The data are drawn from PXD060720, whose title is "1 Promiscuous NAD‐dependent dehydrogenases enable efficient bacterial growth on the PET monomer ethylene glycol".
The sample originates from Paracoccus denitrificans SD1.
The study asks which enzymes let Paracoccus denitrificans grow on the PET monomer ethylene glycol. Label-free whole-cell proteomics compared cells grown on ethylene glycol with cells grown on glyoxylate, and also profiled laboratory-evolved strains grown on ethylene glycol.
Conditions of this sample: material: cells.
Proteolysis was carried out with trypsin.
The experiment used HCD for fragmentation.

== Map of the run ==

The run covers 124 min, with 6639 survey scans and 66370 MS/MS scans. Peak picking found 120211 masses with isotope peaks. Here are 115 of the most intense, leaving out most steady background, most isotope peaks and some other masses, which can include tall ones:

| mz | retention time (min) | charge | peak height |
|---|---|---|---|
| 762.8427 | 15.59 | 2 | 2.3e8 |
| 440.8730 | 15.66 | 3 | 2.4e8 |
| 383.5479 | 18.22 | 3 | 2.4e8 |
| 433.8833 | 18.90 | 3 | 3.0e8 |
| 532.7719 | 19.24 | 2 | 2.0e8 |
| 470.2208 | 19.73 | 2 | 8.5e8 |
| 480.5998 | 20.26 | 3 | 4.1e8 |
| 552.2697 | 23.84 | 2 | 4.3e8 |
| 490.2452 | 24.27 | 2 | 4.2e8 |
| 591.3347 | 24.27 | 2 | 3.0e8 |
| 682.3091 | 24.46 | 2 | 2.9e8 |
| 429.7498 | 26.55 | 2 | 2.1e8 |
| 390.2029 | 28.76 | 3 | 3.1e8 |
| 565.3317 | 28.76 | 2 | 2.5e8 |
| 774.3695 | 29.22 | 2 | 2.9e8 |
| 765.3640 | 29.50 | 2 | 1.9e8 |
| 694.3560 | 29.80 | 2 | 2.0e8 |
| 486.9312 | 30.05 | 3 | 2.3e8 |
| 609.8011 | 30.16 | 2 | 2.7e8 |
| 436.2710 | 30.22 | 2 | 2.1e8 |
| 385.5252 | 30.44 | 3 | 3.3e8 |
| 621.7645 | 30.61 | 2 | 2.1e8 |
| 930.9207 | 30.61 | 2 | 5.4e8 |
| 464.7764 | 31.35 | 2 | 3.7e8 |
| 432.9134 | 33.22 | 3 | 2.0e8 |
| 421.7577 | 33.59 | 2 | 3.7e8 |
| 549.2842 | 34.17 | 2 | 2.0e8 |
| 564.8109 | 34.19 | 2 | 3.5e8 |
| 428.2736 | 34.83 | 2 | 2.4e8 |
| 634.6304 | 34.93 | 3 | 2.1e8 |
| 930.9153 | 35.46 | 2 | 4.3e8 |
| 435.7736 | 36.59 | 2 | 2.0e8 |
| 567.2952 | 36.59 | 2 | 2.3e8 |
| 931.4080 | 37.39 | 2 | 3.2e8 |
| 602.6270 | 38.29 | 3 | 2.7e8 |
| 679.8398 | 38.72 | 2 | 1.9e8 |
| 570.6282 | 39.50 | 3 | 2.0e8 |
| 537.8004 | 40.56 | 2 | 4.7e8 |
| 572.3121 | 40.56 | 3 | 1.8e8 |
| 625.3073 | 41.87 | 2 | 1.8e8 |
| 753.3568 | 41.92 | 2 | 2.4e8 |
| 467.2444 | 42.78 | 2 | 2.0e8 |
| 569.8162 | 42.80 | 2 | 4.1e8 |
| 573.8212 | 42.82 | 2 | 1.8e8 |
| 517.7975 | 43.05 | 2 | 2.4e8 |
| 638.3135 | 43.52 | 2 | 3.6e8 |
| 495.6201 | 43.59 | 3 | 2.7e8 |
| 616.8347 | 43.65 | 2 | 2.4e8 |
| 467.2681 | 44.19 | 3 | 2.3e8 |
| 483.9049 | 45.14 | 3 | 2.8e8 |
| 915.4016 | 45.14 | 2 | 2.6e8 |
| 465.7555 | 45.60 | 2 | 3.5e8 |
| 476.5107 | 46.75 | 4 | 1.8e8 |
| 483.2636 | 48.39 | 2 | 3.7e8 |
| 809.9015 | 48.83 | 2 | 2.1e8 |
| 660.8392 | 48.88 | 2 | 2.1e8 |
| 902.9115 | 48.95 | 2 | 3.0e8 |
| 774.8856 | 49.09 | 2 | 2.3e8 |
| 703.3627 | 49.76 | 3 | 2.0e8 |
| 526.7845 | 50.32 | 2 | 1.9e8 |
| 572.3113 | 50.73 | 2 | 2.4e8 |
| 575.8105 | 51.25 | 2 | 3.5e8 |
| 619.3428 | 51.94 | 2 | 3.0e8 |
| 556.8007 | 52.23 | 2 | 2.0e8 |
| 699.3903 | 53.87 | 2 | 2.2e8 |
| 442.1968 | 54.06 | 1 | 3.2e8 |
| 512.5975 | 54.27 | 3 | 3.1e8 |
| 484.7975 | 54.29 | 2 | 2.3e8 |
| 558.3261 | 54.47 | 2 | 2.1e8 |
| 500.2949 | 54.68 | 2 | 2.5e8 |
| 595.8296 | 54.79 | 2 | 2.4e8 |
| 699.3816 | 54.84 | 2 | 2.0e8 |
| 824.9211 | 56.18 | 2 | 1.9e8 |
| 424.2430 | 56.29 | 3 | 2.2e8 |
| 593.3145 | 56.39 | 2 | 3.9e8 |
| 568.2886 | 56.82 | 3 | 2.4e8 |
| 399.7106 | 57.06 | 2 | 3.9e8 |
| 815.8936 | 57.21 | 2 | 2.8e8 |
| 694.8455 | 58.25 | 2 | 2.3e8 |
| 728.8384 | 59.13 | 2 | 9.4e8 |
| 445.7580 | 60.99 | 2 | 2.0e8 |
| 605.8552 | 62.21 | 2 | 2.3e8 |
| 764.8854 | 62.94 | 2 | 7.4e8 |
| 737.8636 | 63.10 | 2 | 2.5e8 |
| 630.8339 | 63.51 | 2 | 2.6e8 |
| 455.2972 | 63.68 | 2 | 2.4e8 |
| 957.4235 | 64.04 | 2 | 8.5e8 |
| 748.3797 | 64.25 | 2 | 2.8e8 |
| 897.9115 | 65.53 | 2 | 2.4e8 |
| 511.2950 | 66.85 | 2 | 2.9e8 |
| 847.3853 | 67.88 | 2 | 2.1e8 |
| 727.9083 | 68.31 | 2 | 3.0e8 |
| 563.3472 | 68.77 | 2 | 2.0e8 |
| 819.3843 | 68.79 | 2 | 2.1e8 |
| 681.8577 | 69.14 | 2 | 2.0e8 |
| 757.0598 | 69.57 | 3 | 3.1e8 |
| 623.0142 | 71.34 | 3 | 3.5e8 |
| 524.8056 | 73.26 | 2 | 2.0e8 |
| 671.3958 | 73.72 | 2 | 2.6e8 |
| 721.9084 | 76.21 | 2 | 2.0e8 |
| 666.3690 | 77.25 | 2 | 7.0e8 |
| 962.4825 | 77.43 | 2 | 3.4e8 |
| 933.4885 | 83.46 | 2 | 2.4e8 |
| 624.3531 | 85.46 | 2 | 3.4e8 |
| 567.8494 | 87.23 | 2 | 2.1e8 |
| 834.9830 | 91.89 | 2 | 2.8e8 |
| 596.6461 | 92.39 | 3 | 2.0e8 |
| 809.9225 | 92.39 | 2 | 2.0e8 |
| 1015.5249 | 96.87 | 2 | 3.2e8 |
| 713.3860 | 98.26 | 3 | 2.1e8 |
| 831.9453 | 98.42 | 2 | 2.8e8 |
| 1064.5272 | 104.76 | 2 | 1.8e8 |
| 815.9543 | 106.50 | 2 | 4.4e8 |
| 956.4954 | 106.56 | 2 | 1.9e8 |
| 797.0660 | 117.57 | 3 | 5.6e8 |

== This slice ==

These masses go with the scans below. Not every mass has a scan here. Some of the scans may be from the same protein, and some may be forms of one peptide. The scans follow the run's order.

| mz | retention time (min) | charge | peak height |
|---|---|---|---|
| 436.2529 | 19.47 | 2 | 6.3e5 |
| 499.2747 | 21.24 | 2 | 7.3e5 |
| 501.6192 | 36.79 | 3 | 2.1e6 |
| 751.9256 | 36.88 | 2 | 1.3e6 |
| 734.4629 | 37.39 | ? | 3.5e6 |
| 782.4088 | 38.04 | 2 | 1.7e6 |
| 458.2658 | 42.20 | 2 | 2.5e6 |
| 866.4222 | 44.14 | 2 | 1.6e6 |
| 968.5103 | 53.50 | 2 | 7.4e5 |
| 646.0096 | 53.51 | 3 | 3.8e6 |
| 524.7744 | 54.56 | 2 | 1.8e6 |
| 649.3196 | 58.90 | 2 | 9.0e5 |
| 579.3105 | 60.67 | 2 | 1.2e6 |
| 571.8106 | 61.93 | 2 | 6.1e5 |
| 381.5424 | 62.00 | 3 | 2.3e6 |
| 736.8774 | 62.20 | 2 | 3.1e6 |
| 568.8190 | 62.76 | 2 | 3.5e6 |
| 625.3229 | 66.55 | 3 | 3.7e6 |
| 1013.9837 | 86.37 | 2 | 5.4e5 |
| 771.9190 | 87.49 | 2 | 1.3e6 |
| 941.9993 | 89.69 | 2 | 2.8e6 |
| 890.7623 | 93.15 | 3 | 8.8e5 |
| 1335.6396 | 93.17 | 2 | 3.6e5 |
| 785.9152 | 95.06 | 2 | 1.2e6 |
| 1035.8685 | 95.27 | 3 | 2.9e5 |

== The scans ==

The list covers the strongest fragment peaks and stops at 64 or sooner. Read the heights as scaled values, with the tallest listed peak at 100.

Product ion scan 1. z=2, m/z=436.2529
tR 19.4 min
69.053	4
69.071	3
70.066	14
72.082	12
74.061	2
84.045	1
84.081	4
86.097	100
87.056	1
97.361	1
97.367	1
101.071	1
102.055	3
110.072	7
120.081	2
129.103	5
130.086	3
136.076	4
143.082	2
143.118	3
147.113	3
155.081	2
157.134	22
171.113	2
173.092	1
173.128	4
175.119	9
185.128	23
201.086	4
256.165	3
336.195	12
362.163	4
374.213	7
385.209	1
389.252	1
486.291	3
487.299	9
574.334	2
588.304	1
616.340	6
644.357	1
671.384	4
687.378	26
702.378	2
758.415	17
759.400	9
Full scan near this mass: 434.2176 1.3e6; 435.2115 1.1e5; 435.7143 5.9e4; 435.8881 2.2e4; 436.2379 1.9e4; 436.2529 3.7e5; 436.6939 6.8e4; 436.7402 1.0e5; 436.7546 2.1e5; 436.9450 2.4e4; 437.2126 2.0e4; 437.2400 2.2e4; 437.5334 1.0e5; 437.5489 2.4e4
Fragment ions:
ion	m/z
y1 +R	175.119
y3 +AQ	374.213
y4 +I	487.299
y5 +E	616.340
y6 +A	687.378
y7 +A	758.415
b2 +IA	185.128
b3 +A	256.165
b4 +E	385.209
a2	157.134
internal AA	143.082
internal AE-CO	173.092
internal AE	201.086
imm. E-H2O	84.045
imm. L/I	86.097
imm. Q	101.071
imm. E	102.055
Assignment: IAAEIAQR (near certain, 99%)

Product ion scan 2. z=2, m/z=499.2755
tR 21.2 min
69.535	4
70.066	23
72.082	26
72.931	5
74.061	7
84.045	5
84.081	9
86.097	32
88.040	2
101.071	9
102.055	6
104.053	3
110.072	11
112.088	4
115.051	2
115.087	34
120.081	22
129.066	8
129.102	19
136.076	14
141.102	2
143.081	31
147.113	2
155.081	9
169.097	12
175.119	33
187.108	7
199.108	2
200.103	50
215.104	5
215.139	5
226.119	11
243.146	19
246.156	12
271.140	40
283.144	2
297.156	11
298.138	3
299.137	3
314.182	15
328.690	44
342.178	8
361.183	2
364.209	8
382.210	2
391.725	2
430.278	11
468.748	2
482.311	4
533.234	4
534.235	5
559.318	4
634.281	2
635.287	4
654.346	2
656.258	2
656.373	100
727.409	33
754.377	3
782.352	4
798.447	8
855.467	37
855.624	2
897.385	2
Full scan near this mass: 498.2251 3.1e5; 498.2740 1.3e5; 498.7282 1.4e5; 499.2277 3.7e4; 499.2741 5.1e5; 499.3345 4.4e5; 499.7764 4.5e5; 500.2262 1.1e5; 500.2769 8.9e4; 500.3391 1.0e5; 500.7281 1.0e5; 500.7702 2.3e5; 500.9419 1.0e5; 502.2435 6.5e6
Fragment ions:
ion	m/z
y1 +R	175.119
y2 +A	246.156
y4 +AL	430.278
y5 +E	559.318
y6 +P	656.373
y6^2	328.690
y7 +A	727.409
y7^2	364.209
y8 +A	798.447
y9 +G	855.467
b2 +AA	143.081
b3 +G	200.103
b4 +A	271.140
b5 +A	342.178
a2	115.087
a4	243.146
a5	314.182
internal AG-CO	101.071
internal AG	129.066
internal AP-CO	141.102
internal AP	169.097
internal GAAP	297.156
internal APE	298.138
imm. P	70.066
imm. E-H2O	84.045
imm. L/I	86.097
imm. E	102.055
imm. R-NH3	112.088
Assignment: AAGAAPEALAR (near certain, 99%)

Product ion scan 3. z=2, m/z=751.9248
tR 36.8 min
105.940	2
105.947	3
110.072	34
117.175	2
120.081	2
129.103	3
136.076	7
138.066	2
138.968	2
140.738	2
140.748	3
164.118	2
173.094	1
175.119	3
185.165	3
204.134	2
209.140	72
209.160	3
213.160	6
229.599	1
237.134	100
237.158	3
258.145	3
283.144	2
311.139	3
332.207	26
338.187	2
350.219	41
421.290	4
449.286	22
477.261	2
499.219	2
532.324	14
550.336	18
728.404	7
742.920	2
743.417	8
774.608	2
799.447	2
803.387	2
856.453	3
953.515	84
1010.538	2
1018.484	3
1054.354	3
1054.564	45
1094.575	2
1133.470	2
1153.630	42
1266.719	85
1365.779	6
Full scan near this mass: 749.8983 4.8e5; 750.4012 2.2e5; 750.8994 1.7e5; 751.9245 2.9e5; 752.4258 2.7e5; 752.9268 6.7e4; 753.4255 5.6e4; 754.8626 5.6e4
Fragment ions:
ion	m/z
y1 +R	175.119
y7	728.404
y8 +A	799.447
y10 +PG	953.515
y10^2	477.261
y11 +T	1054.564
y12 +V	1153.630
y13 +I	1266.719
y14 +V	1365.779
b2 +HV	237.134
b3 +I	350.219
b4 +V	449.286
b5 +T	550.336
b3-H2O	332.207
b5-H2O	532.324
a2	209.140
a4	421.290
precursor-H2O^2	742.920
precursor-NH3^2	743.417
internal VI-CO	185.165
internal VI	213.160
imm. H	110.072
Assignment: HVIVTPGAPGVNVSR (near certain, 99%)

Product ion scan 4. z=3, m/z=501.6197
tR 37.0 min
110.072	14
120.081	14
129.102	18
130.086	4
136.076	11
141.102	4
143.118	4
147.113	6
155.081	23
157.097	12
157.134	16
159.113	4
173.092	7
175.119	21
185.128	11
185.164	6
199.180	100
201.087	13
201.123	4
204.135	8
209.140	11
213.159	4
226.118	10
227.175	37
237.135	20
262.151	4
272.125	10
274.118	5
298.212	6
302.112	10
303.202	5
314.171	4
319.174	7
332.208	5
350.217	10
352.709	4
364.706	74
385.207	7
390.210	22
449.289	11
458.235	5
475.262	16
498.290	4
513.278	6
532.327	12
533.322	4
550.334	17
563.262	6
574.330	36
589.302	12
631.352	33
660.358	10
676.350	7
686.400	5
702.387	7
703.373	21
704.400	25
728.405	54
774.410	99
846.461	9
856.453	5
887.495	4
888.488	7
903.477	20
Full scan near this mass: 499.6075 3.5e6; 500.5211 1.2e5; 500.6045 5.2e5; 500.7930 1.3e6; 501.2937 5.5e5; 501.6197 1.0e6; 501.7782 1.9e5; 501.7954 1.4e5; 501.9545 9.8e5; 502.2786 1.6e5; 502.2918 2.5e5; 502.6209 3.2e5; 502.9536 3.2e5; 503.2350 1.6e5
Same neutral mass as scan 3, in a different charge state and at about the same time. The peaks in common include scan 3's b2, b3, b4, b5, y1 and y7.
Fragment ions:
ion	m/z
y1 +R	175.119
y2 +S	262.151
y4 +NV	475.262
y5 +V	574.330
y6 +G	631.352
y7 +P	728.405
y7^2	364.706
b2 +HV	237.135
b3 +I	350.217
b4 +V	449.289
b5 +T	550.334
b7^2 +PG	352.709
y4-NH3	458.235
b3-H2O	332.208
b5-H2O	532.327
b7-H2O	686.400
a2	209.140
internal PGA	226.118
imm. H	110.072
Assignment: HVIVTPGAPGVNVSR (near certain, 99%)

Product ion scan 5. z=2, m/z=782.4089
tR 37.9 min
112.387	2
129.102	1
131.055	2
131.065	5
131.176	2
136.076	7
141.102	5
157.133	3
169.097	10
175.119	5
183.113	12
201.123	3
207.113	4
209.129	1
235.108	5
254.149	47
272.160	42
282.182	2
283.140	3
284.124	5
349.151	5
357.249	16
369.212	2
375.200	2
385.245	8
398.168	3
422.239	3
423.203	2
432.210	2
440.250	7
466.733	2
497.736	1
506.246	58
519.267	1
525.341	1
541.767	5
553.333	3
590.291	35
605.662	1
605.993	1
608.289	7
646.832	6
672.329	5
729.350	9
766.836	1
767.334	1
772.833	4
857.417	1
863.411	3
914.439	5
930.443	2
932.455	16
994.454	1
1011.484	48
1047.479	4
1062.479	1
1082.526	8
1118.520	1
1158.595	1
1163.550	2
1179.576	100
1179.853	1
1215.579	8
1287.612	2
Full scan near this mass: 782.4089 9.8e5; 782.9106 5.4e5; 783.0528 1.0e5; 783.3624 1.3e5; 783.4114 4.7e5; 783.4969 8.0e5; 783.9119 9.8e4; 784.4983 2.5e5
Fragment ions:
ion	m/z
y1 +R	175.119
y3 +AE	375.200
y6 +PAE	672.329
y7 +G	729.350
y8 +Q	857.417
y9 +G	914.439
y10 +P	1011.484
y10^2	506.246
y11 +A	1082.526
y11^2	541.767
y12 +P	1179.576
y12^2	590.291
y13^2 +L	646.832
b2 +IS	201.123
b3 +A	272.160
b4 +L	385.245
b6 +PA	553.333
y10-NH3	994.454
y10-NH3^2	497.736
b2-H2O	183.113
b3-H2O	254.149
a4	357.249
a6	525.341
internal PA-CO	141.102
internal PA	169.097
internal ALP	282.182
internal PGQ	283.140
internal SALP	369.212
Assignment: ISALPAPGQGPAEAER (near certain, 99%)

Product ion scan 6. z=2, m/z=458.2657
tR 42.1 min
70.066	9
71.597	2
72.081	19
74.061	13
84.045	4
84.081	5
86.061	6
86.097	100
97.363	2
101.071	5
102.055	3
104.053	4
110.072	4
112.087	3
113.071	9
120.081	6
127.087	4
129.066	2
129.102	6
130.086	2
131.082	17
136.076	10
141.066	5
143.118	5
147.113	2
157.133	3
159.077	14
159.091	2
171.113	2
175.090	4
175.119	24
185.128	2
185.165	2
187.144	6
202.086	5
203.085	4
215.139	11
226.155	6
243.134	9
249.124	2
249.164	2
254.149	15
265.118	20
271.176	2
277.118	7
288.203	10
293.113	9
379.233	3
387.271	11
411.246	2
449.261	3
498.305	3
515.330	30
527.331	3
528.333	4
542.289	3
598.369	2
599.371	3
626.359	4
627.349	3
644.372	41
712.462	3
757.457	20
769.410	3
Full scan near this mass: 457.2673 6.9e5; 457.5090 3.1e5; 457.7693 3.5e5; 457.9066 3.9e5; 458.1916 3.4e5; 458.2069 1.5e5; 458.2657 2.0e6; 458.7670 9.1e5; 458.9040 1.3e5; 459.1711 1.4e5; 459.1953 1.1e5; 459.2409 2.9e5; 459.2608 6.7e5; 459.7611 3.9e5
Fragment ions:
ion	m/z
y1 +R	175.119
y2 +L	288.203
y3 +V	387.271
y4 +Q	515.330
y5 +E	644.372
y6 +L	757.457
y6^2	379.233
b2 +GT	159.077
y2-NH3	271.176
y4-NH3	498.305
y5-H2O	626.359
y5-NH3	627.349
b2-H2O	141.066
b3-H2O	254.149
a2	131.082
precursor-H2O^2	449.261
internal TL-CO	187.144
internal TL	215.139
internal LE	243.134
imm. V	72.081
imm. T	74.061
imm. E-H2O	84.045
imm. L/I	86.097
imm. Q	101.071
imm. E	102.055
imm. R-NH3	112.087
Assignment: GTLEQVLR (near certain, 99%)

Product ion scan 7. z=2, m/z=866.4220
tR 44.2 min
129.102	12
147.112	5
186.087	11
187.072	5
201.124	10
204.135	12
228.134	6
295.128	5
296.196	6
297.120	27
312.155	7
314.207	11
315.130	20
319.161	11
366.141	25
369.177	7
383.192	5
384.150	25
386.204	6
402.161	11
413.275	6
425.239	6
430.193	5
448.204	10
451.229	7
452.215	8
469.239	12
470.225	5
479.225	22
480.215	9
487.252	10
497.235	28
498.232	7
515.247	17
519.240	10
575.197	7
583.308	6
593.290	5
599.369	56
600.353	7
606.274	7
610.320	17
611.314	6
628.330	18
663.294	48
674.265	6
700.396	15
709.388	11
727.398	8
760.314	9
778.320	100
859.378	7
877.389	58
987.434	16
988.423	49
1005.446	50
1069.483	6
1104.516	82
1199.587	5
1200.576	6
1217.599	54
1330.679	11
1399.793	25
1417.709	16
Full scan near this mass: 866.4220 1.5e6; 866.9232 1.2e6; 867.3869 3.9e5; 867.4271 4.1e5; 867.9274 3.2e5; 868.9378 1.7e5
Fragment ions:
ion	m/z
y1 +K	147.112
y2 +G	204.135
y3 +D	319.161
y4 +E	448.204
y5 +A	519.240
y6 +S	606.274
y7 +G	663.294
y8 +N[+0.9840]	778.320
y9 +V	877.389
y10 +Q	1005.446
y11 +V	1104.516
y12 +L	1217.599
y13 +L	1330.679
y14 +S	1417.709
b2 +EG	187.072
b3 +Q	315.130
b4 +S	402.161
b5 +L	515.247
b6 +L	628.330
b7 +V	727.398
y1-H2O	129.102
y4-H2O	430.193
y8-H2O	760.314
y9-H2O	859.378
y10-H2O	987.434
y10-NH3	988.423
y12-H2O	1199.587
y12-NH3	1200.576
b3-H2O	297.120
b4-H2O	384.150
b5-H2O	497.235
b6-H2O	610.320
b7-H2O	709.388
a5	487.252
internal GQ	186.087
internal SL	201.124
internal VQ	228.134
internal SLL-H2O	296.196
internal SLL	314.207
internal GQSL	386.204
internal SLLV	413.275
Assignment: EGQSLLVQVN[+0.9840]GSAEDGK (near certain, 99%)

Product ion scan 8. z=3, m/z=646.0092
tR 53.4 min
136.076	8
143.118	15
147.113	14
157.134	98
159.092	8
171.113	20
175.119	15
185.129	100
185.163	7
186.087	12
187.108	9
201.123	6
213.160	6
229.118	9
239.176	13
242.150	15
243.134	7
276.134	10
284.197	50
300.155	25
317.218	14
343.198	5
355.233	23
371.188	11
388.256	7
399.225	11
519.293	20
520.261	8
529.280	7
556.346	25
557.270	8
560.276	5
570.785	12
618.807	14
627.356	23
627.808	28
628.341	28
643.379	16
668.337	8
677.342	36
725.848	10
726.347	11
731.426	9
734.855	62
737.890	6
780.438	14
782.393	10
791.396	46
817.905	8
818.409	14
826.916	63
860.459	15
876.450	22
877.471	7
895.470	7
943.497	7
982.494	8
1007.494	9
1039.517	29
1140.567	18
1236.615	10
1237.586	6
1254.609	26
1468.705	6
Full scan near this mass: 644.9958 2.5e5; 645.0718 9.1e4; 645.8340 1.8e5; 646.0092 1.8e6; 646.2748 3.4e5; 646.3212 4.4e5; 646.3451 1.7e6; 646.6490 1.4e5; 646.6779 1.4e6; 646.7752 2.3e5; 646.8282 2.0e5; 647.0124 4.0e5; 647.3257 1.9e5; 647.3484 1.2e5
Fragment ions:
ion	m/z
y1 +K	147.113
y3 +GL	317.218
y4 +A	388.256
y6 +PA	556.346
y7 +S	643.379
y8 +H	780.438
y9 +D	895.470
y10 +S	982.494
y11 +G	1039.517
y11^2	520.261
y12 +T	1140.567
y12^2	570.785
y13 +N	1254.609
y13^2	627.808
y14^2 +V	677.342
y15 +D	1468.705
y15^2	734.855
y16^2 +I	791.396
y17^2 +A	826.916
y18^2 +V	876.450
b2 +AL	185.129
b3 +V	284.197
b4 +A	355.233
y13-NH3	1237.586
y13-H2O^2	618.807
y14-H2O^2	668.337
y15-H2O^2	725.848
y15-NH3^2	726.347
y16-H2O^2	782.393
y17-H2O^2	817.905
y17-NH3^2	818.409
a2	157.134
internal VA-CO	143.118
internal VA	171.113
internal LV-CO	185.163
internal ID-CO	201.123
internal LV	213.160
internal ID	229.118
internal AGL	242.150
internal AID	300.155
internal VAID	399.225
Assignment: ALVAIDVNTGSDHSPAAGLK (near certain, 99%)

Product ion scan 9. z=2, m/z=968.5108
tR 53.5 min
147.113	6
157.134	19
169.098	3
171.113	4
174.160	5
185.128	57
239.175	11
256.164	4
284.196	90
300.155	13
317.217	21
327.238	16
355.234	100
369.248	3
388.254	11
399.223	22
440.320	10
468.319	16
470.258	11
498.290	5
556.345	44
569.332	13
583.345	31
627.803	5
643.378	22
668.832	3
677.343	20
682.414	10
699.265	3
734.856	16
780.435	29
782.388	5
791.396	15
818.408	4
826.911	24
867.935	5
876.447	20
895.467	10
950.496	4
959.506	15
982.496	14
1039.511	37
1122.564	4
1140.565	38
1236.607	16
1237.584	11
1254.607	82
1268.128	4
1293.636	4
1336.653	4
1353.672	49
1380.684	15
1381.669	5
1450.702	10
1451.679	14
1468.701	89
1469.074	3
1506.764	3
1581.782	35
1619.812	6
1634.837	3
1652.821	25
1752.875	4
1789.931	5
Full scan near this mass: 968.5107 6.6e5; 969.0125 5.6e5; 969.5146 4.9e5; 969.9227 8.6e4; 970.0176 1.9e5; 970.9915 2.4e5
Same neutral mass as scan 8, at another charge and at about the same time. The peaks in common include that scan's y13, y13^2, y14^2, y15, y15^2, y16^2, y17^2 and y18^2.
Fragment ions:
ion	m/z
y1 +K	147.113
y3 +GL	317.217
y4 +A	388.254
y6 +PA	556.345
y7 +S	643.378
y8 +H	780.435
y9 +D	895.467
y10 +S	982.496
y11 +G	1039.511
y12 +T	1140.565
y13 +N	1254.607
y13^2	627.803
y14 +V	1353.672
y14^2	677.343
y15 +D	1468.701
y15^2	734.856
y16 +I	1581.782
y16^2	791.396
y17 +A	1652.821
y17^2	826.911
y18^2 +V	876.447
b2 +AL	185.128
b3 +V	284.196
b4 +A	355.234
b5 +I	468.319
b6 +D	583.345
b7 +V	682.414
b13	1293.636
b14 +S	1380.684
b17 +PAA	1619.812
y12-H2O	1122.564
y13-H2O	1236.607
y13-NH3	1237.584
y14-NH3	1336.653
y14-NH3^2	668.832
y15-H2O	1450.702
y15-NH3	1451.679
y16-H2O^2	782.388
y17-NH3^2	818.408
y18-NH3^2	867.935
a2	157.134
a4	327.238
a5	440.320
precursor-H2O^2	959.506
internal PA	169.098
internal VA	171.113
internal AID	300.155
internal VAID	399.223
Assignment: ALVAIDVNTGSDHSPAAGLK (near certain, 99%)

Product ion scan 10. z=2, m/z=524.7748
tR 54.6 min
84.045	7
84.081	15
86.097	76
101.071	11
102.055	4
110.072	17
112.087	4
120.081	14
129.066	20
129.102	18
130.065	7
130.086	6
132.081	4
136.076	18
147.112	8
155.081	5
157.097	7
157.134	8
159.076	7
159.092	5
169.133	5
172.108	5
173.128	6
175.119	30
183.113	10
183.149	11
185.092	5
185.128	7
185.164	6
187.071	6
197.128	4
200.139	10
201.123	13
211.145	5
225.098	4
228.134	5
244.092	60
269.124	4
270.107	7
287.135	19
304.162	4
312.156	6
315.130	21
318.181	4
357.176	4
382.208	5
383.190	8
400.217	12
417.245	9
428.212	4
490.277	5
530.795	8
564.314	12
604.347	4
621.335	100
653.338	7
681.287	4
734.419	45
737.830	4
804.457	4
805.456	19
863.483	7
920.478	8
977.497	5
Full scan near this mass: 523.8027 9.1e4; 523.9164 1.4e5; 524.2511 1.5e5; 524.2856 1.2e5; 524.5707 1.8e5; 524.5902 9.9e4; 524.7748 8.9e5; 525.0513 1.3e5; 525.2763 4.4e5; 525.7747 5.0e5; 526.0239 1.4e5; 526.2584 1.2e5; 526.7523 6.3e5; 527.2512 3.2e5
Fragment ions:
ion	m/z
y1 +R	175.119
y2 +E	304.162
y3 +I	417.245
y4 +F	564.314
y5 +G	621.335
y6 +L	734.419
y7 +A	805.456
y8 +D	920.478
y9 +G	977.497
b2 +AG	129.066
b3 +D	244.092
b4 +A	315.130
b5 +L	428.212
y2-NH3	287.135
y3-NH3	400.217
a2	101.071
internal AL-CO	157.134
internal DA-CO	159.076
internal AL	185.128
internal DA	187.071
internal LGF	318.181
internal GDAL	357.176
imm. E-H2O	84.045
imm. L/I	86.097
imm. E	102.055
imm. R-NH3	112.087
imm. F	120.081
Assignment: AGDALGFIER (near certain, 99%)

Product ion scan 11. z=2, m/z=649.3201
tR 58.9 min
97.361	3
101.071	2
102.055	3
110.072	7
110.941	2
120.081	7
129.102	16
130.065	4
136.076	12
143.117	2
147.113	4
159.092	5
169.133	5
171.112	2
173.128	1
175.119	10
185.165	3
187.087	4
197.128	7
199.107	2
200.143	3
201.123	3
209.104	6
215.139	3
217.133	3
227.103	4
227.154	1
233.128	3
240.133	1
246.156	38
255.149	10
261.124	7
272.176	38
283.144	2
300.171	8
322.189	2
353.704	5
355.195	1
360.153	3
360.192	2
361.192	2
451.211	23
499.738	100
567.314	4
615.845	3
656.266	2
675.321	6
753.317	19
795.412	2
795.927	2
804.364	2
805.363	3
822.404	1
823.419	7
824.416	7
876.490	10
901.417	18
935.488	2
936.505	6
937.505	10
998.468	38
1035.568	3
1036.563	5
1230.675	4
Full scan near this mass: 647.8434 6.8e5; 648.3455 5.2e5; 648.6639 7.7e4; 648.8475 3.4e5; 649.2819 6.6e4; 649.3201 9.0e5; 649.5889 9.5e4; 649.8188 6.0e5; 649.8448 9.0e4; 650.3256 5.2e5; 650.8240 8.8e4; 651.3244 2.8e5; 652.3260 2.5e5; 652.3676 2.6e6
Fragment ions:
ion	m/z
y1 +R	175.119
y2 +A	246.156
y5 +WQD	675.321
y6 +E	804.364
y7 +P	901.417
y7^2	451.211
y8 +P	998.468
y8^2	499.738
b2 +WI	300.171
a2	272.176
internal PE-CO	199.107
internal PE	227.103
internal PEWQD	656.266
internal PPEWQD	753.317
imm. Q	101.071
imm. E	102.055
imm. W	159.092
Assignment: WIPPEWQDAR (near certain, 99%)

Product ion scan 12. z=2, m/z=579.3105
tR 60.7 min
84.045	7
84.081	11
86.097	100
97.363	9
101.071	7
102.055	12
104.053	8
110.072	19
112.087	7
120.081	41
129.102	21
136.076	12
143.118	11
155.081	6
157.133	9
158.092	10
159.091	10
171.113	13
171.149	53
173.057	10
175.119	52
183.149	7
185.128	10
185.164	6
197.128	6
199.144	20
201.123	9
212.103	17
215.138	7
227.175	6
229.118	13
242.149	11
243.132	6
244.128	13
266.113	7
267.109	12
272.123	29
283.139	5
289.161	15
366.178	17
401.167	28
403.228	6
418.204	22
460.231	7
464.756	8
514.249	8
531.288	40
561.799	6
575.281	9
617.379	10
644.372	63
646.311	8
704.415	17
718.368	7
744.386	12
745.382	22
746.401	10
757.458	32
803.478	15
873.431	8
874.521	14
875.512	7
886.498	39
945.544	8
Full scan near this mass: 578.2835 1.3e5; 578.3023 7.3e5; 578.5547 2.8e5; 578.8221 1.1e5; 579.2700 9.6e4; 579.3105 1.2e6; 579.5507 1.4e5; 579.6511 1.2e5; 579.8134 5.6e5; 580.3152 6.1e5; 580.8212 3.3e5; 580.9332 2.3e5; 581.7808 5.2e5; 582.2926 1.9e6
Fragment ions:
ion	m/z
y1 +R	175.119
y3 +GG	289.161
y4 +E	418.204
y5 +I	531.288
y6 +L	644.372
y7 +I	757.458
y8 +E	886.498
b2 +DG	173.057
b3 +V	272.123
b4 +E	401.167
b5 +I	514.249
y1-NH3	158.092
a3	244.128
internal VE-CO	201.123
internal EI-CO	215.138
internal IL	227.175
internal VE	229.118
internal EI	243.132
imm. E-H2O	84.045
imm. L/I	86.097
imm. E	102.055
imm. R-NH3	112.087
Assignment: DGVEILIEGGR (near certain, 99%)

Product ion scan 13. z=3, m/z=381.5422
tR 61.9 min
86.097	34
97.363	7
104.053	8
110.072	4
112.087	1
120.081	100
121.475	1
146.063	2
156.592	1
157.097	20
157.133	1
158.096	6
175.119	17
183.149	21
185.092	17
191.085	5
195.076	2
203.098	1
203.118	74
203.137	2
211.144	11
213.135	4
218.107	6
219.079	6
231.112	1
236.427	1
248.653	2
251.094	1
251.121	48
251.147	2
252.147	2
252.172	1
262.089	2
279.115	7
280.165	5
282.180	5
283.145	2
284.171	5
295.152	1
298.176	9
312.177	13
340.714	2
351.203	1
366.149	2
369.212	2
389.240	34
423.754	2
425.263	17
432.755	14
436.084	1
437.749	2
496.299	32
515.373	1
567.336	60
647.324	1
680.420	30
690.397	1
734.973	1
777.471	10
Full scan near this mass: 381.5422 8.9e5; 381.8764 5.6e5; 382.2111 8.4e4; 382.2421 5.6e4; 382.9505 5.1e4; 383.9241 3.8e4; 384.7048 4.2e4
Fragment ions:
ion	m/z
y1 +R	175.119
y2 +H	312.177
y2^2	156.592
y3 +L	425.263
y3^2	213.135
y4 +A	496.299
y4^2	248.653
y5 +A	567.336
y5^2	284.171
y6 +L	680.420
y6^2	340.714
y7 +P	777.471
y7^2	389.240
y8^2 +S	432.755
b2 +FM	279.115
b3 +S	366.149
b6 +PLA	647.324
y2-NH3	295.152
y8-H2O^2	423.754
a2	251.121
internal SP-CO	157.097
internal PL-CO	183.149
internal SP	185.092
internal MS-CO	191.085
internal PL	211.144
internal MS	219.079
internal SPL-H2O	280.165
internal PLA	282.180
internal SPL	298.176
internal SPLA	369.212
imm. L/I	86.097
imm. M	104.053
imm. H	110.072
imm. R-NH3	112.087
imm. F	120.081
Assignment: FMSPLAALHR (near certain, 99%)

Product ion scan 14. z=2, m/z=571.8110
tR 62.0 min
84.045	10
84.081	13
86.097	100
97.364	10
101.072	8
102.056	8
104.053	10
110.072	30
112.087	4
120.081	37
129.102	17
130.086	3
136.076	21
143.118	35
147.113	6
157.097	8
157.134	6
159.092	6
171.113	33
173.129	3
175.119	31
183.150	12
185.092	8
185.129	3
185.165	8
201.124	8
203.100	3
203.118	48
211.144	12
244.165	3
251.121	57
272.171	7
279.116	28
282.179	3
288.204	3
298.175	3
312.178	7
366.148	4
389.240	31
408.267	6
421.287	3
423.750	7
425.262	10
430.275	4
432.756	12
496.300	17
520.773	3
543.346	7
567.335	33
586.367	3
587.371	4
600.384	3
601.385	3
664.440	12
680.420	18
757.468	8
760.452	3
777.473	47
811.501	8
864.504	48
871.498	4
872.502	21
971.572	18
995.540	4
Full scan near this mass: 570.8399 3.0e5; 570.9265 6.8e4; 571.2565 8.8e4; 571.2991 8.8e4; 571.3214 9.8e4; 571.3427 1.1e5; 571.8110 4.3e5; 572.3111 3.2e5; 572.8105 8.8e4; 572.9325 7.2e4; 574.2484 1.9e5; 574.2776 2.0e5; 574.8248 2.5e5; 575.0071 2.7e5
Same neutral mass as scan 13, at another charge and at about the same time. Shared peaks include that scan's y2, y3, y4, y5, y6, y7, y7^2 and y8^2.
Fragment ions:
ion	m/z
y1 +R	175.119
y2 +H	312.178
y3 +L	425.262
y4 +A	496.300
y5 +A	567.335
y6 +L	680.420
y7 +P	777.473
y7^2	389.240
y8 +S	864.504
y8^2	432.756
y9 +M	995.540
b2 +FM	279.116
b3 +S	366.148
y7-NH3	760.452
y8-H2O^2	423.750
a2	251.121
internal SP-CO	157.097
internal LA-CO	157.134
internal PL-CO	183.150
internal SP	185.092
internal LA	185.129
internal PL	211.144
internal PLA	282.179
internal SPL	298.175
imm. L/I	86.097
imm. M	104.053
imm. H	110.072
imm. R-NH3	112.087
imm. F	120.081
Assignment: FMSPLAALHR (near certain, 99%)

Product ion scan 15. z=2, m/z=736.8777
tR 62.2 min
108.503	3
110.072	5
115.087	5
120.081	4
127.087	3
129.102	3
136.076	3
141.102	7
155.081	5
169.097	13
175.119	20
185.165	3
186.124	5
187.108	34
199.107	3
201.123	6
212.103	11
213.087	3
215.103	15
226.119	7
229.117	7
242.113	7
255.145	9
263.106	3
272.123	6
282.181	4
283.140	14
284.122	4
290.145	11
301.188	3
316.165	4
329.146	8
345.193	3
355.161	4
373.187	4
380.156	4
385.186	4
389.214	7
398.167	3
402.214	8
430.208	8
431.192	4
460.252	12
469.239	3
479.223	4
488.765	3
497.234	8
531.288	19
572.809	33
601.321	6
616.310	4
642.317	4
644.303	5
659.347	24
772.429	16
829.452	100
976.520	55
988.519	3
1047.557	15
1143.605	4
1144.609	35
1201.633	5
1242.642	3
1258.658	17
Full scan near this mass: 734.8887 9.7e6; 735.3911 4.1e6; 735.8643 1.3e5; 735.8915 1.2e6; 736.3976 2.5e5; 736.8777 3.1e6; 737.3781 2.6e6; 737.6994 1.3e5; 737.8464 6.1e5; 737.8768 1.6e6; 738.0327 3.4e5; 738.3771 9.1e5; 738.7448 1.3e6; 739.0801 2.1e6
Fragment ions:
ion	m/z
y1 +R	175.119
y2 +D	290.145
y3 +V	389.214
y4 +A	460.252
y5 +A	531.288
y6 +Q	659.347
y7 +L	772.429
y8 +G	829.452
y9 +F	976.520
y9^2	488.765
y10 +A	1047.557
y11 +P	1144.609
y11^2	572.809
y12 +G	1201.633
y12^2	601.321
y13 +G	1258.658
b2 +DV	215.103
b3 +G	272.123
b4 +G	329.146
b6 +PA	497.234
b7 +F	644.303
y6-NH3	642.317
b6-H2O	479.223
a2	187.108
a6	469.239
a7	616.310
internal GP-CO	127.087
internal PA-CO	141.102
internal GP	155.081
internal PA	169.097
internal GGP	212.103
internal GPA	226.119
internal GGPA	283.140
internal PAF	316.165
internal GPAF	373.187
imm. F	120.081
Assignment: DVGGPAFGLQAAVDR (near certain, 99%)

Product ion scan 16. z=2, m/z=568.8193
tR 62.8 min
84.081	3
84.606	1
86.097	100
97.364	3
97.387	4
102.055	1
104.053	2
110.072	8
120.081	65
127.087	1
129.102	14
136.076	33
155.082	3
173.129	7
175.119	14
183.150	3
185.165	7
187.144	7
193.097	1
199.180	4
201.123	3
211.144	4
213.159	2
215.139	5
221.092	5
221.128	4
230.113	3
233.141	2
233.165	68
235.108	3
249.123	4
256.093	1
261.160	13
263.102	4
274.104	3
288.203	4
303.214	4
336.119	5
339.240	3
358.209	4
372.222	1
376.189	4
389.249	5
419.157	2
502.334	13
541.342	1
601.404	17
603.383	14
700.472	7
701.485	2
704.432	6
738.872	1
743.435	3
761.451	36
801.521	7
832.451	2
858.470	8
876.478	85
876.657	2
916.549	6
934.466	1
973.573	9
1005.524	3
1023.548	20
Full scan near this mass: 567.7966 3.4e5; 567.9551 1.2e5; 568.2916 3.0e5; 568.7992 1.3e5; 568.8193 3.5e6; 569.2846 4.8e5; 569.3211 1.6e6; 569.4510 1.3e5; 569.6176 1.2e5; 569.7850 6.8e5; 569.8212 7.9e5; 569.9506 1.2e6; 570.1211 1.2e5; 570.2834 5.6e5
Fragment ions:
ion	m/z
y1 +R	175.119
y2 +L	288.203
y3 +T	389.249
y4 +L	502.334
y5 +T	603.383
y6 +T	704.432
y7 +G	761.451
y8 +D	876.478
y9 +F	1023.548
b2 +LF	261.160
b3 +D	376.189
y3-NH3	372.222
y7-H2O	743.435
y8-H2O	858.470
a2	233.165
internal TL-CO	187.144
internal TL	215.139
internal FD-CO	235.108
internal DGT-H2O	256.093
internal FD	263.102
internal DGT	274.104
imm. L/I	86.097
imm. F	120.081
Assignment: LFDGTTLTLR (near certain, 99%)

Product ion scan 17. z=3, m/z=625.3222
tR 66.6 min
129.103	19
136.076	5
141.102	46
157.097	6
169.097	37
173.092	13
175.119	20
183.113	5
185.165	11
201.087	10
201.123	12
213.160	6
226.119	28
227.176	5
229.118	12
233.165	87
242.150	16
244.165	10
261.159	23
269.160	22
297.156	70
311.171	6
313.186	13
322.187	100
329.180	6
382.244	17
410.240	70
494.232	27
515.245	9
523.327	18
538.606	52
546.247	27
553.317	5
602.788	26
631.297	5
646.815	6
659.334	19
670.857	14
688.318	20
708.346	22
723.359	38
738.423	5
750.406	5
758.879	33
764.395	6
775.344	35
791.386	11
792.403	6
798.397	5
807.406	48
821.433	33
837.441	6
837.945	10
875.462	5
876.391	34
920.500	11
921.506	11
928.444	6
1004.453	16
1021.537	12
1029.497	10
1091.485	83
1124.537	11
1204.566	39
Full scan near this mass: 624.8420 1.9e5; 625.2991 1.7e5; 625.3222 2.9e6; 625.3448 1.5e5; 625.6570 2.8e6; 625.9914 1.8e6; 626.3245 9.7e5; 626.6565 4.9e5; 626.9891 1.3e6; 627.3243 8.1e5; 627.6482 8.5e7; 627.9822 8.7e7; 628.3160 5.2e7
Fragment ions:
ion	m/z
y1 +R	175.119
y2 +F	322.187
y4 +GD	494.232
y5 +H	631.297
y6 +G	688.318
y7 +S	775.344
y8 +T	876.391
y9 +Q	1004.453
y10 +S	1091.485
y10^2	546.247
y11 +I	1204.566
y11^2	602.788
y12^2 +I	659.334
y14^2 +GA	723.359
y15^2 +A	758.879
y16^2 +P	807.406
y16^3	538.606
b2 +IF	261.159
y16-H2O^2	798.397
a2	233.165
internal PA-CO	141.102
internal PA	169.097
internal IS-H2O	183.113
internal IS	201.123
internal PAG	226.119
internal II	227.176
internal GAI	242.150
internal PAGA	297.156
internal AGAI	313.186
internal PAGAI	410.240
internal PAGAII	523.327
Assignment: IFPAGAIISQTSGHGDFR (near certain, 99%)
Looks chimeric with: GVATVIWSYPR [z=2] - b2 157.097, b4 329.180, y5 708.346, y6 821.433, y7 920.500

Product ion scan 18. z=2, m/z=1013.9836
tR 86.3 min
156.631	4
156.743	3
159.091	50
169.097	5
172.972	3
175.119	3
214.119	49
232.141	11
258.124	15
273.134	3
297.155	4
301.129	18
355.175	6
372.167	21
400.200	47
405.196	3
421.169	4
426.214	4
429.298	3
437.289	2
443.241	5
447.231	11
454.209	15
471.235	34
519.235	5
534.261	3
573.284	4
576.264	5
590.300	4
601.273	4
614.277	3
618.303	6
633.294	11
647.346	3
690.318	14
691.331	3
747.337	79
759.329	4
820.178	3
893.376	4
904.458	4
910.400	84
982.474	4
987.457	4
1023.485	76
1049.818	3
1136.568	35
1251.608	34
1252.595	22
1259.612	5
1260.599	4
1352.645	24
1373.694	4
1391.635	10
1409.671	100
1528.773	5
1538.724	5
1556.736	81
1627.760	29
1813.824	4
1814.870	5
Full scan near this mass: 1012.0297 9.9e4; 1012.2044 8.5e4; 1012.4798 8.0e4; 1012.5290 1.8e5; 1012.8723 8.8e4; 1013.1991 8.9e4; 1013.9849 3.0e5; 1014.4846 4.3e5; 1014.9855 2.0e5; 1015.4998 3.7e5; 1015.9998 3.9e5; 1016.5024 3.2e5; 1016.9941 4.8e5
Fragment ions:
ion	m/z
y1 +R	175.119
y2 +G	232.141
y4 +SQ	447.231
y6 +GE	633.294
y7 +G	690.318
y8 +G	747.337
y9 +Y	910.400
y10 +L	1023.485
y11 +I	1136.568
y12 +D	1251.608
y13 +T	1352.645
y14 +G	1409.671
y15 +F	1556.736
y16 +A	1627.760
b2 +VN	214.119
b3 +W	400.200
b4 +A	471.235
b5 +F	618.303
y9-NH3	893.376
y15-H2O	1538.724
b4-NH3	454.209
b5-NH3	601.273
b9-NH3	987.457
a4	443.241
internal WA	258.124
internal NW-CO	273.134
internal NW	301.129
internal NWA	372.167
internal FGTD	421.169
internal NWAF	519.235
imm. W	159.091
Assignment: VNWAFGTDILYGGGESQGR (near certain, 99%)

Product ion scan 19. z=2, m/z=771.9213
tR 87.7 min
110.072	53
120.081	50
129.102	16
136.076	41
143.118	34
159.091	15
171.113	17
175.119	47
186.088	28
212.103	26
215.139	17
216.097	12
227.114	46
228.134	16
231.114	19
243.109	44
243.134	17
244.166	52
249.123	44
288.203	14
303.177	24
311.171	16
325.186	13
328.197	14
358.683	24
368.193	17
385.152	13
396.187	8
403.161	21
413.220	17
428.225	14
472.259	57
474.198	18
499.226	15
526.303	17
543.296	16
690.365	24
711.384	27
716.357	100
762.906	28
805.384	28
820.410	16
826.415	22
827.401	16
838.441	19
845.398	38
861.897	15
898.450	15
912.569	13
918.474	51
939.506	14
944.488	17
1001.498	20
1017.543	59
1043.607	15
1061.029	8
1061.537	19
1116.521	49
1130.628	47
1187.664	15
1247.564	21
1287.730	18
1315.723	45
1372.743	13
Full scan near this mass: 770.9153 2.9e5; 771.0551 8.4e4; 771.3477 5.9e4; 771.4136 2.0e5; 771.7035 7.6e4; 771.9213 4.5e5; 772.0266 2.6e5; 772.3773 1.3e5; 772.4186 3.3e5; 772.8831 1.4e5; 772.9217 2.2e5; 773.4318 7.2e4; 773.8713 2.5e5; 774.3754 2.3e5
Fragment ions:
ion	m/z
y2 +PK	244.166
y4 +PM	472.259
y5 +A	543.296
y6 +F	690.365
y7 +D	805.384
y8 +I	918.474
y9 +V	1017.543
y10 +I	1130.628
b2 +GL	171.113
b3 +G	228.134
b6 +GQI	526.303
y1-H2O	129.102
b5-NH3	396.187
a2	143.118
internal GGQ	243.109
imm. F	120.081
Assignment: GLGGQIVIDFAPMPK (near certain, 99%)

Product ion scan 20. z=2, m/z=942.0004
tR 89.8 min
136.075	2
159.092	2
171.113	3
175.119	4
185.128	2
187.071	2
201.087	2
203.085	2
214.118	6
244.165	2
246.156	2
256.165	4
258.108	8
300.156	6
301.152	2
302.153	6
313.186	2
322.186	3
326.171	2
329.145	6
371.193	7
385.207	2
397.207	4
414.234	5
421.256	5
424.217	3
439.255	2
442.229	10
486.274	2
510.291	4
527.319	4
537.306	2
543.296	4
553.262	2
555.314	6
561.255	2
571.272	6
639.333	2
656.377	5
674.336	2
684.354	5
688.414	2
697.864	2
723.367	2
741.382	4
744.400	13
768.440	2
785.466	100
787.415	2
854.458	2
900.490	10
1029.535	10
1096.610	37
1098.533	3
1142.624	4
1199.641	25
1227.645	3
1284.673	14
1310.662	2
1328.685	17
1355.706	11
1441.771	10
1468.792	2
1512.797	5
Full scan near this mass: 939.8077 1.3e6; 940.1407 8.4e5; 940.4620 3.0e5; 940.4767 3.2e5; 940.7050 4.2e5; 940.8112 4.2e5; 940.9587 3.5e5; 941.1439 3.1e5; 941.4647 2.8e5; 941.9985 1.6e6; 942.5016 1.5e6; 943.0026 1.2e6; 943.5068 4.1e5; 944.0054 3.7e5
Fragment ions:
ion	m/z
y1 +R	175.119
y2 +F	322.186
y3 +V	421.256
y6 +PGI	688.414
y7 +P	785.466
y8 +D	900.490
y9 +E	1029.535
y10 +L	1142.624
y11 +G	1199.641
y12 +E	1328.685
y13 +L	1441.771
y14 +A	1512.797
b2 +LG	171.113
b3 +E	300.156
b4 +A	371.193
b5 +A	442.229
b6 +L	555.314
b7 +E	684.354
b8 +G	741.382
b9 +L	854.458
b11 +ED	1098.533
y7-NH3	768.440
y12-H2O	1310.662
b5-H2O	424.217
b6-H2O	537.306
b8-H2O	723.367
a5	414.234
a6	527.319
internal AL	185.128
internal GE	187.071
internal EA	201.087
internal AAL	256.165
internal GEA	258.108
internal GEAA	329.145
internal EAAL	385.207
Assignment: LGEAALEGLEDPPGIVFR (near certain, 99%)

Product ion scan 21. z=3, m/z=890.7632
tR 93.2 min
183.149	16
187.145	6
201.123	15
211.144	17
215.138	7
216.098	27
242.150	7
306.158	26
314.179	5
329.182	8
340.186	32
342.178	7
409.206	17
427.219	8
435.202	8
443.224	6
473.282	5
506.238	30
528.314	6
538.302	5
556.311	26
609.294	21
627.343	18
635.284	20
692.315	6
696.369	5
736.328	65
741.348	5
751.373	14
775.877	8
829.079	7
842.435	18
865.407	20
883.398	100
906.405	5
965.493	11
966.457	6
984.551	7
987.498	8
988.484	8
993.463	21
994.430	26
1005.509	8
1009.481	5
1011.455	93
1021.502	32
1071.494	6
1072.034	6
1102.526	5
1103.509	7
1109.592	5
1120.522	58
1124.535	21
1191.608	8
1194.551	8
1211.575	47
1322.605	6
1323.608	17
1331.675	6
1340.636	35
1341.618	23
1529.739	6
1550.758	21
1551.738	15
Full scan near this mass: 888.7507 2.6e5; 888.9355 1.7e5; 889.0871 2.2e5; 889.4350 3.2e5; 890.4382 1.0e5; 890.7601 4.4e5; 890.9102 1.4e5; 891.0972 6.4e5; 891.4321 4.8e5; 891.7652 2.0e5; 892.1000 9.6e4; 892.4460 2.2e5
Fragment ions:
ion	m/z
y2 +MR	306.158
y3 +E	435.202
y4 +A	506.238
y5 +E	635.284
y6 +T	736.328
y7 +F	883.398
y8 +Q	1011.455
y9 +L	1124.535
y10 +S	1211.575
y13 +PLE	1550.758
y13^2	775.877
b2 +IT	215.138
b7	556.311
b8 +A	627.343
b10 +SQ	842.435
b11 +Y	1005.509
b12 +D	1120.522
y8-NH3	994.430
y10-NH3	1194.551
y11-H2O	1322.605
y15-NH3^2	906.405
b7-H2O	538.302
b9-H2O	696.369
b11-H2O	987.498
b11-NH3	988.484
b12-H2O	1102.526
b12-NH3	1103.509
a2	187.145
a7	528.314
internal PL-CO	183.149
internal SL	201.123
internal PL	211.144
internal SQ	216.098
internal LQ	242.150
internal SLQ	329.182
internal PLE	340.186
internal PLES	427.219
Assignment: ITAGGGVASQYDPLESLQFTEAEMR (near certain, 99%)

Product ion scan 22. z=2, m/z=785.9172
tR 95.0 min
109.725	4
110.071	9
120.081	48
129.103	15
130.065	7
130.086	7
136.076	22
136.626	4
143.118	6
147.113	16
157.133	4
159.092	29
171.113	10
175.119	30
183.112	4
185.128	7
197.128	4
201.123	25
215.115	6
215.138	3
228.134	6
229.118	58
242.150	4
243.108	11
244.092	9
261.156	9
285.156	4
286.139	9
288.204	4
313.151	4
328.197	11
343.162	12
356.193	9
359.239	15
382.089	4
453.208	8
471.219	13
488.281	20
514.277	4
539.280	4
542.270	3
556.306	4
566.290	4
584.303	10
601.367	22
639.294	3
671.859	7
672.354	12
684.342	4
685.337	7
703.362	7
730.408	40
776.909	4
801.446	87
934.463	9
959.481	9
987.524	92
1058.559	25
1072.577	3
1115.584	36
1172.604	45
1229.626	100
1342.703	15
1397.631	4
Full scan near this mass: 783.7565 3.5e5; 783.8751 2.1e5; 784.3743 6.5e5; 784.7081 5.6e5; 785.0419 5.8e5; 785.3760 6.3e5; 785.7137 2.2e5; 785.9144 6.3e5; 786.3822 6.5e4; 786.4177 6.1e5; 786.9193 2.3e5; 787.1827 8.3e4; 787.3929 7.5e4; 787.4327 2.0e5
Fragment ions:
ion	m/z
y1 +R	175.119
y2 +L	288.204
y3 +A	359.239
y4 +E	488.281
y5 +I	601.367
y6 +E	730.408
y7 +A	801.446
y8 +W	987.524
y9 +A	1058.559
y10 +G	1115.584
y11 +G	1172.604
y12 +G	1229.626
y13 +L	1342.703
y13^2	671.859
b2 +LD	229.118
b7	584.303
b7-H2O	566.290
a2	201.123
a7	556.306
precursor-H2O^2	776.909
internal LG-CO	143.118
internal AL-CO	157.133
internal LG	171.113
internal AL	185.128
internal LGG	228.134
internal GGGA	243.108
internal LGGG	285.156
internal DLG	286.139
internal DLGG	343.162
imm. W	159.092
Assignment: LDLGGGAWAEIEALR (near certain, 99%)

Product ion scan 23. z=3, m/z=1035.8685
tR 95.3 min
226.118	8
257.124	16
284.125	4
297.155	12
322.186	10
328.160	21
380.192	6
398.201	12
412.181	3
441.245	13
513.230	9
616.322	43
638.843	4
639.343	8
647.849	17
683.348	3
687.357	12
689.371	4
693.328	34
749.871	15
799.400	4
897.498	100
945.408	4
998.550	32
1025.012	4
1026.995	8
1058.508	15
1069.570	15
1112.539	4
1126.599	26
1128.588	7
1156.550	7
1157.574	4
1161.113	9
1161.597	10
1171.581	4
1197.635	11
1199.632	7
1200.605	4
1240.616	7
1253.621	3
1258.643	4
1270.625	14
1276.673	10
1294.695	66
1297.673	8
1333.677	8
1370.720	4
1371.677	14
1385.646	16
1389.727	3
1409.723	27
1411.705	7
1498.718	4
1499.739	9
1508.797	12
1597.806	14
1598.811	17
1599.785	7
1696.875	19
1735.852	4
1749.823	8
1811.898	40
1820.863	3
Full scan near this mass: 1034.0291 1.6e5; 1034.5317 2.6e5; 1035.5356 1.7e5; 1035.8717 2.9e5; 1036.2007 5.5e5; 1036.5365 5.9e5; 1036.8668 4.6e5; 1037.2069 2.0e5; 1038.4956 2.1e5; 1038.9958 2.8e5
Fragment ions:
ion	m/z
y6	616.322
y7 +A	687.357
y9 +PL	897.498
y10 +T	998.550
y11 +A	1069.570
y12 +G	1126.599
y13 +A	1197.635
y14 +P	1294.695
y14^2	647.849
y15 +D	1409.723
y16 +V	1508.797
y27^2	1389.727
b3 +NAA	257.124
b4 +A	328.160
b5 +L	441.245
b12	1270.625
b13 +D	1385.646
b13^2	693.328
b14 +L	1498.718
b14^2	749.871
b15 +V	1597.806
b15^2	799.400
b16 +V	1696.875
b17 +D	1811.898
y14-H2O	1276.673
y14-H2O^2	638.843
y14-NH3^2	639.343
y25-H2O^2	1258.643
internal PAG	226.118
internal DPA	284.125
internal PAGA	297.155
internal PAGAT	398.201
b15 13C	1598.811
Assignment: NAAALMQDGRLEDLVVDPAGATPLAPGAICR (very likely, 90%)

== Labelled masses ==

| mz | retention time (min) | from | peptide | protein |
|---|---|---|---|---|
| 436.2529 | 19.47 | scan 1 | IAAEIAQR | Uncharacterized protein (A1B6M9) |
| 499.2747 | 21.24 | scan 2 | AAGAAPEALAR | Uncharacterized protein (A1B6M9) |
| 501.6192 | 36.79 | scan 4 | HVIVTPGAPGVNVSR | Ribonuclease (A1B2Z5) |
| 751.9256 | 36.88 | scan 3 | HVIVTPGAPGVNVSR | Ribonuclease (A1B2Z5) |
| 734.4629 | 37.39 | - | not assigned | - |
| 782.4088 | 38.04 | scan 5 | ISALPAPGQGPAEAER | Amidohydrolase (A1B812) |
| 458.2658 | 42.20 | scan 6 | GTLEQVLR | Ribonuclease (A1B2Z5) |
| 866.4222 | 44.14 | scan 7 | EGQSLLVQVN[+0.9840]GSAEDGK | Ribonuclease (A1B2Z5) |
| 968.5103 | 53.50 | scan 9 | ALVAIDVNTGSDHSPAAGLK | Ribonuclease (A1B2Z5) |
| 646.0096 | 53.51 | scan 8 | ALVAIDVNTGSDHSPAAGLK | Ribonuclease (A1B2Z5) |
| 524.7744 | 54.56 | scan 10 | AGDALGFIER | Uncharacterized protein (A1B6M9) |
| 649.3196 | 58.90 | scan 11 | WIPPEWQDAR | Uncharacterized protein (A1B6M9) |
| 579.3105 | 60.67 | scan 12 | DGVEILIEGGR | Amidohydrolase (A1B812) |
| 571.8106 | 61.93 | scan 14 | FMSPLAALHR | Amidohydrolase (A1B812) |
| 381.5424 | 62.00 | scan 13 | FMSPLAALHR | Amidohydrolase (A1B812) |
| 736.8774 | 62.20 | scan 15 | DVGGPAFGLQAAVDR | Amidohydrolase (A1B812) |
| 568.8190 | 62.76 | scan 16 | LFDGTTLTLR | Amidohydrolase (A1B812) |
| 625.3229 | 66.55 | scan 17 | IFPAGAIISQTSGHGDFR | Amidohydrolase (A1B812) |
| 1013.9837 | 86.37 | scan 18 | VNWAFGTDILYGGGESQGR | Amidohydrolase (A1B812) |
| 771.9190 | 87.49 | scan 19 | GLGGQIVIDFAPMPK | Ribonuclease (A1B2Z5) |
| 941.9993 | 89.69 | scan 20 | LGEAALEGLEDPPGIVFR | Ribonuclease (A1B2Z5) |
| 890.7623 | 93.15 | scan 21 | ITAGGGVASQYDPLESLQFTEAEMR | Amidohydrolase (A1B812) |
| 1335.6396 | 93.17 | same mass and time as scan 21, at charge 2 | ITAGGGVASQYDPLESLQFTEAEMR | Amidohydrolase (A1B812) |
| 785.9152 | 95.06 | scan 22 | LDLGGGAWAEIEALR | Ribonuclease (A1B2Z5) |
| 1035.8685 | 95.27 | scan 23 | NAAALMQDGRLEDLVVDPAGATPLAPGAICR | Ribonuclease (A1B2Z5) |

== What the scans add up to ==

- Scans 1, 2, 10 and 11: 4 peptides of Uncharacterized protein (Pden_3092, A1B6M9). These scans cover residues 175-185, 294-301, 308-317 and 325-334 of its 512 residues.
- Scans 3, 4, 6, 7, 8, 9, 19, 20, 22 and 23: 8 peptides of Ribonuclease (Pden_1792, A1B2Z5). These scans cover residues 15-45, 78-94, 108-122, 136-153, 235-269, 286-300 and 304-311 of its 353 residues.
- Scans 5, 12, 13, 14, 15, 16, 17, 18 and 21: 8 peptides of Amidohydrolase (Pden_3588, A1B812). These scans cover residues 78-114, 172-186, 194-211, 259-283, 380-398 and 406-415 of its 482 residues.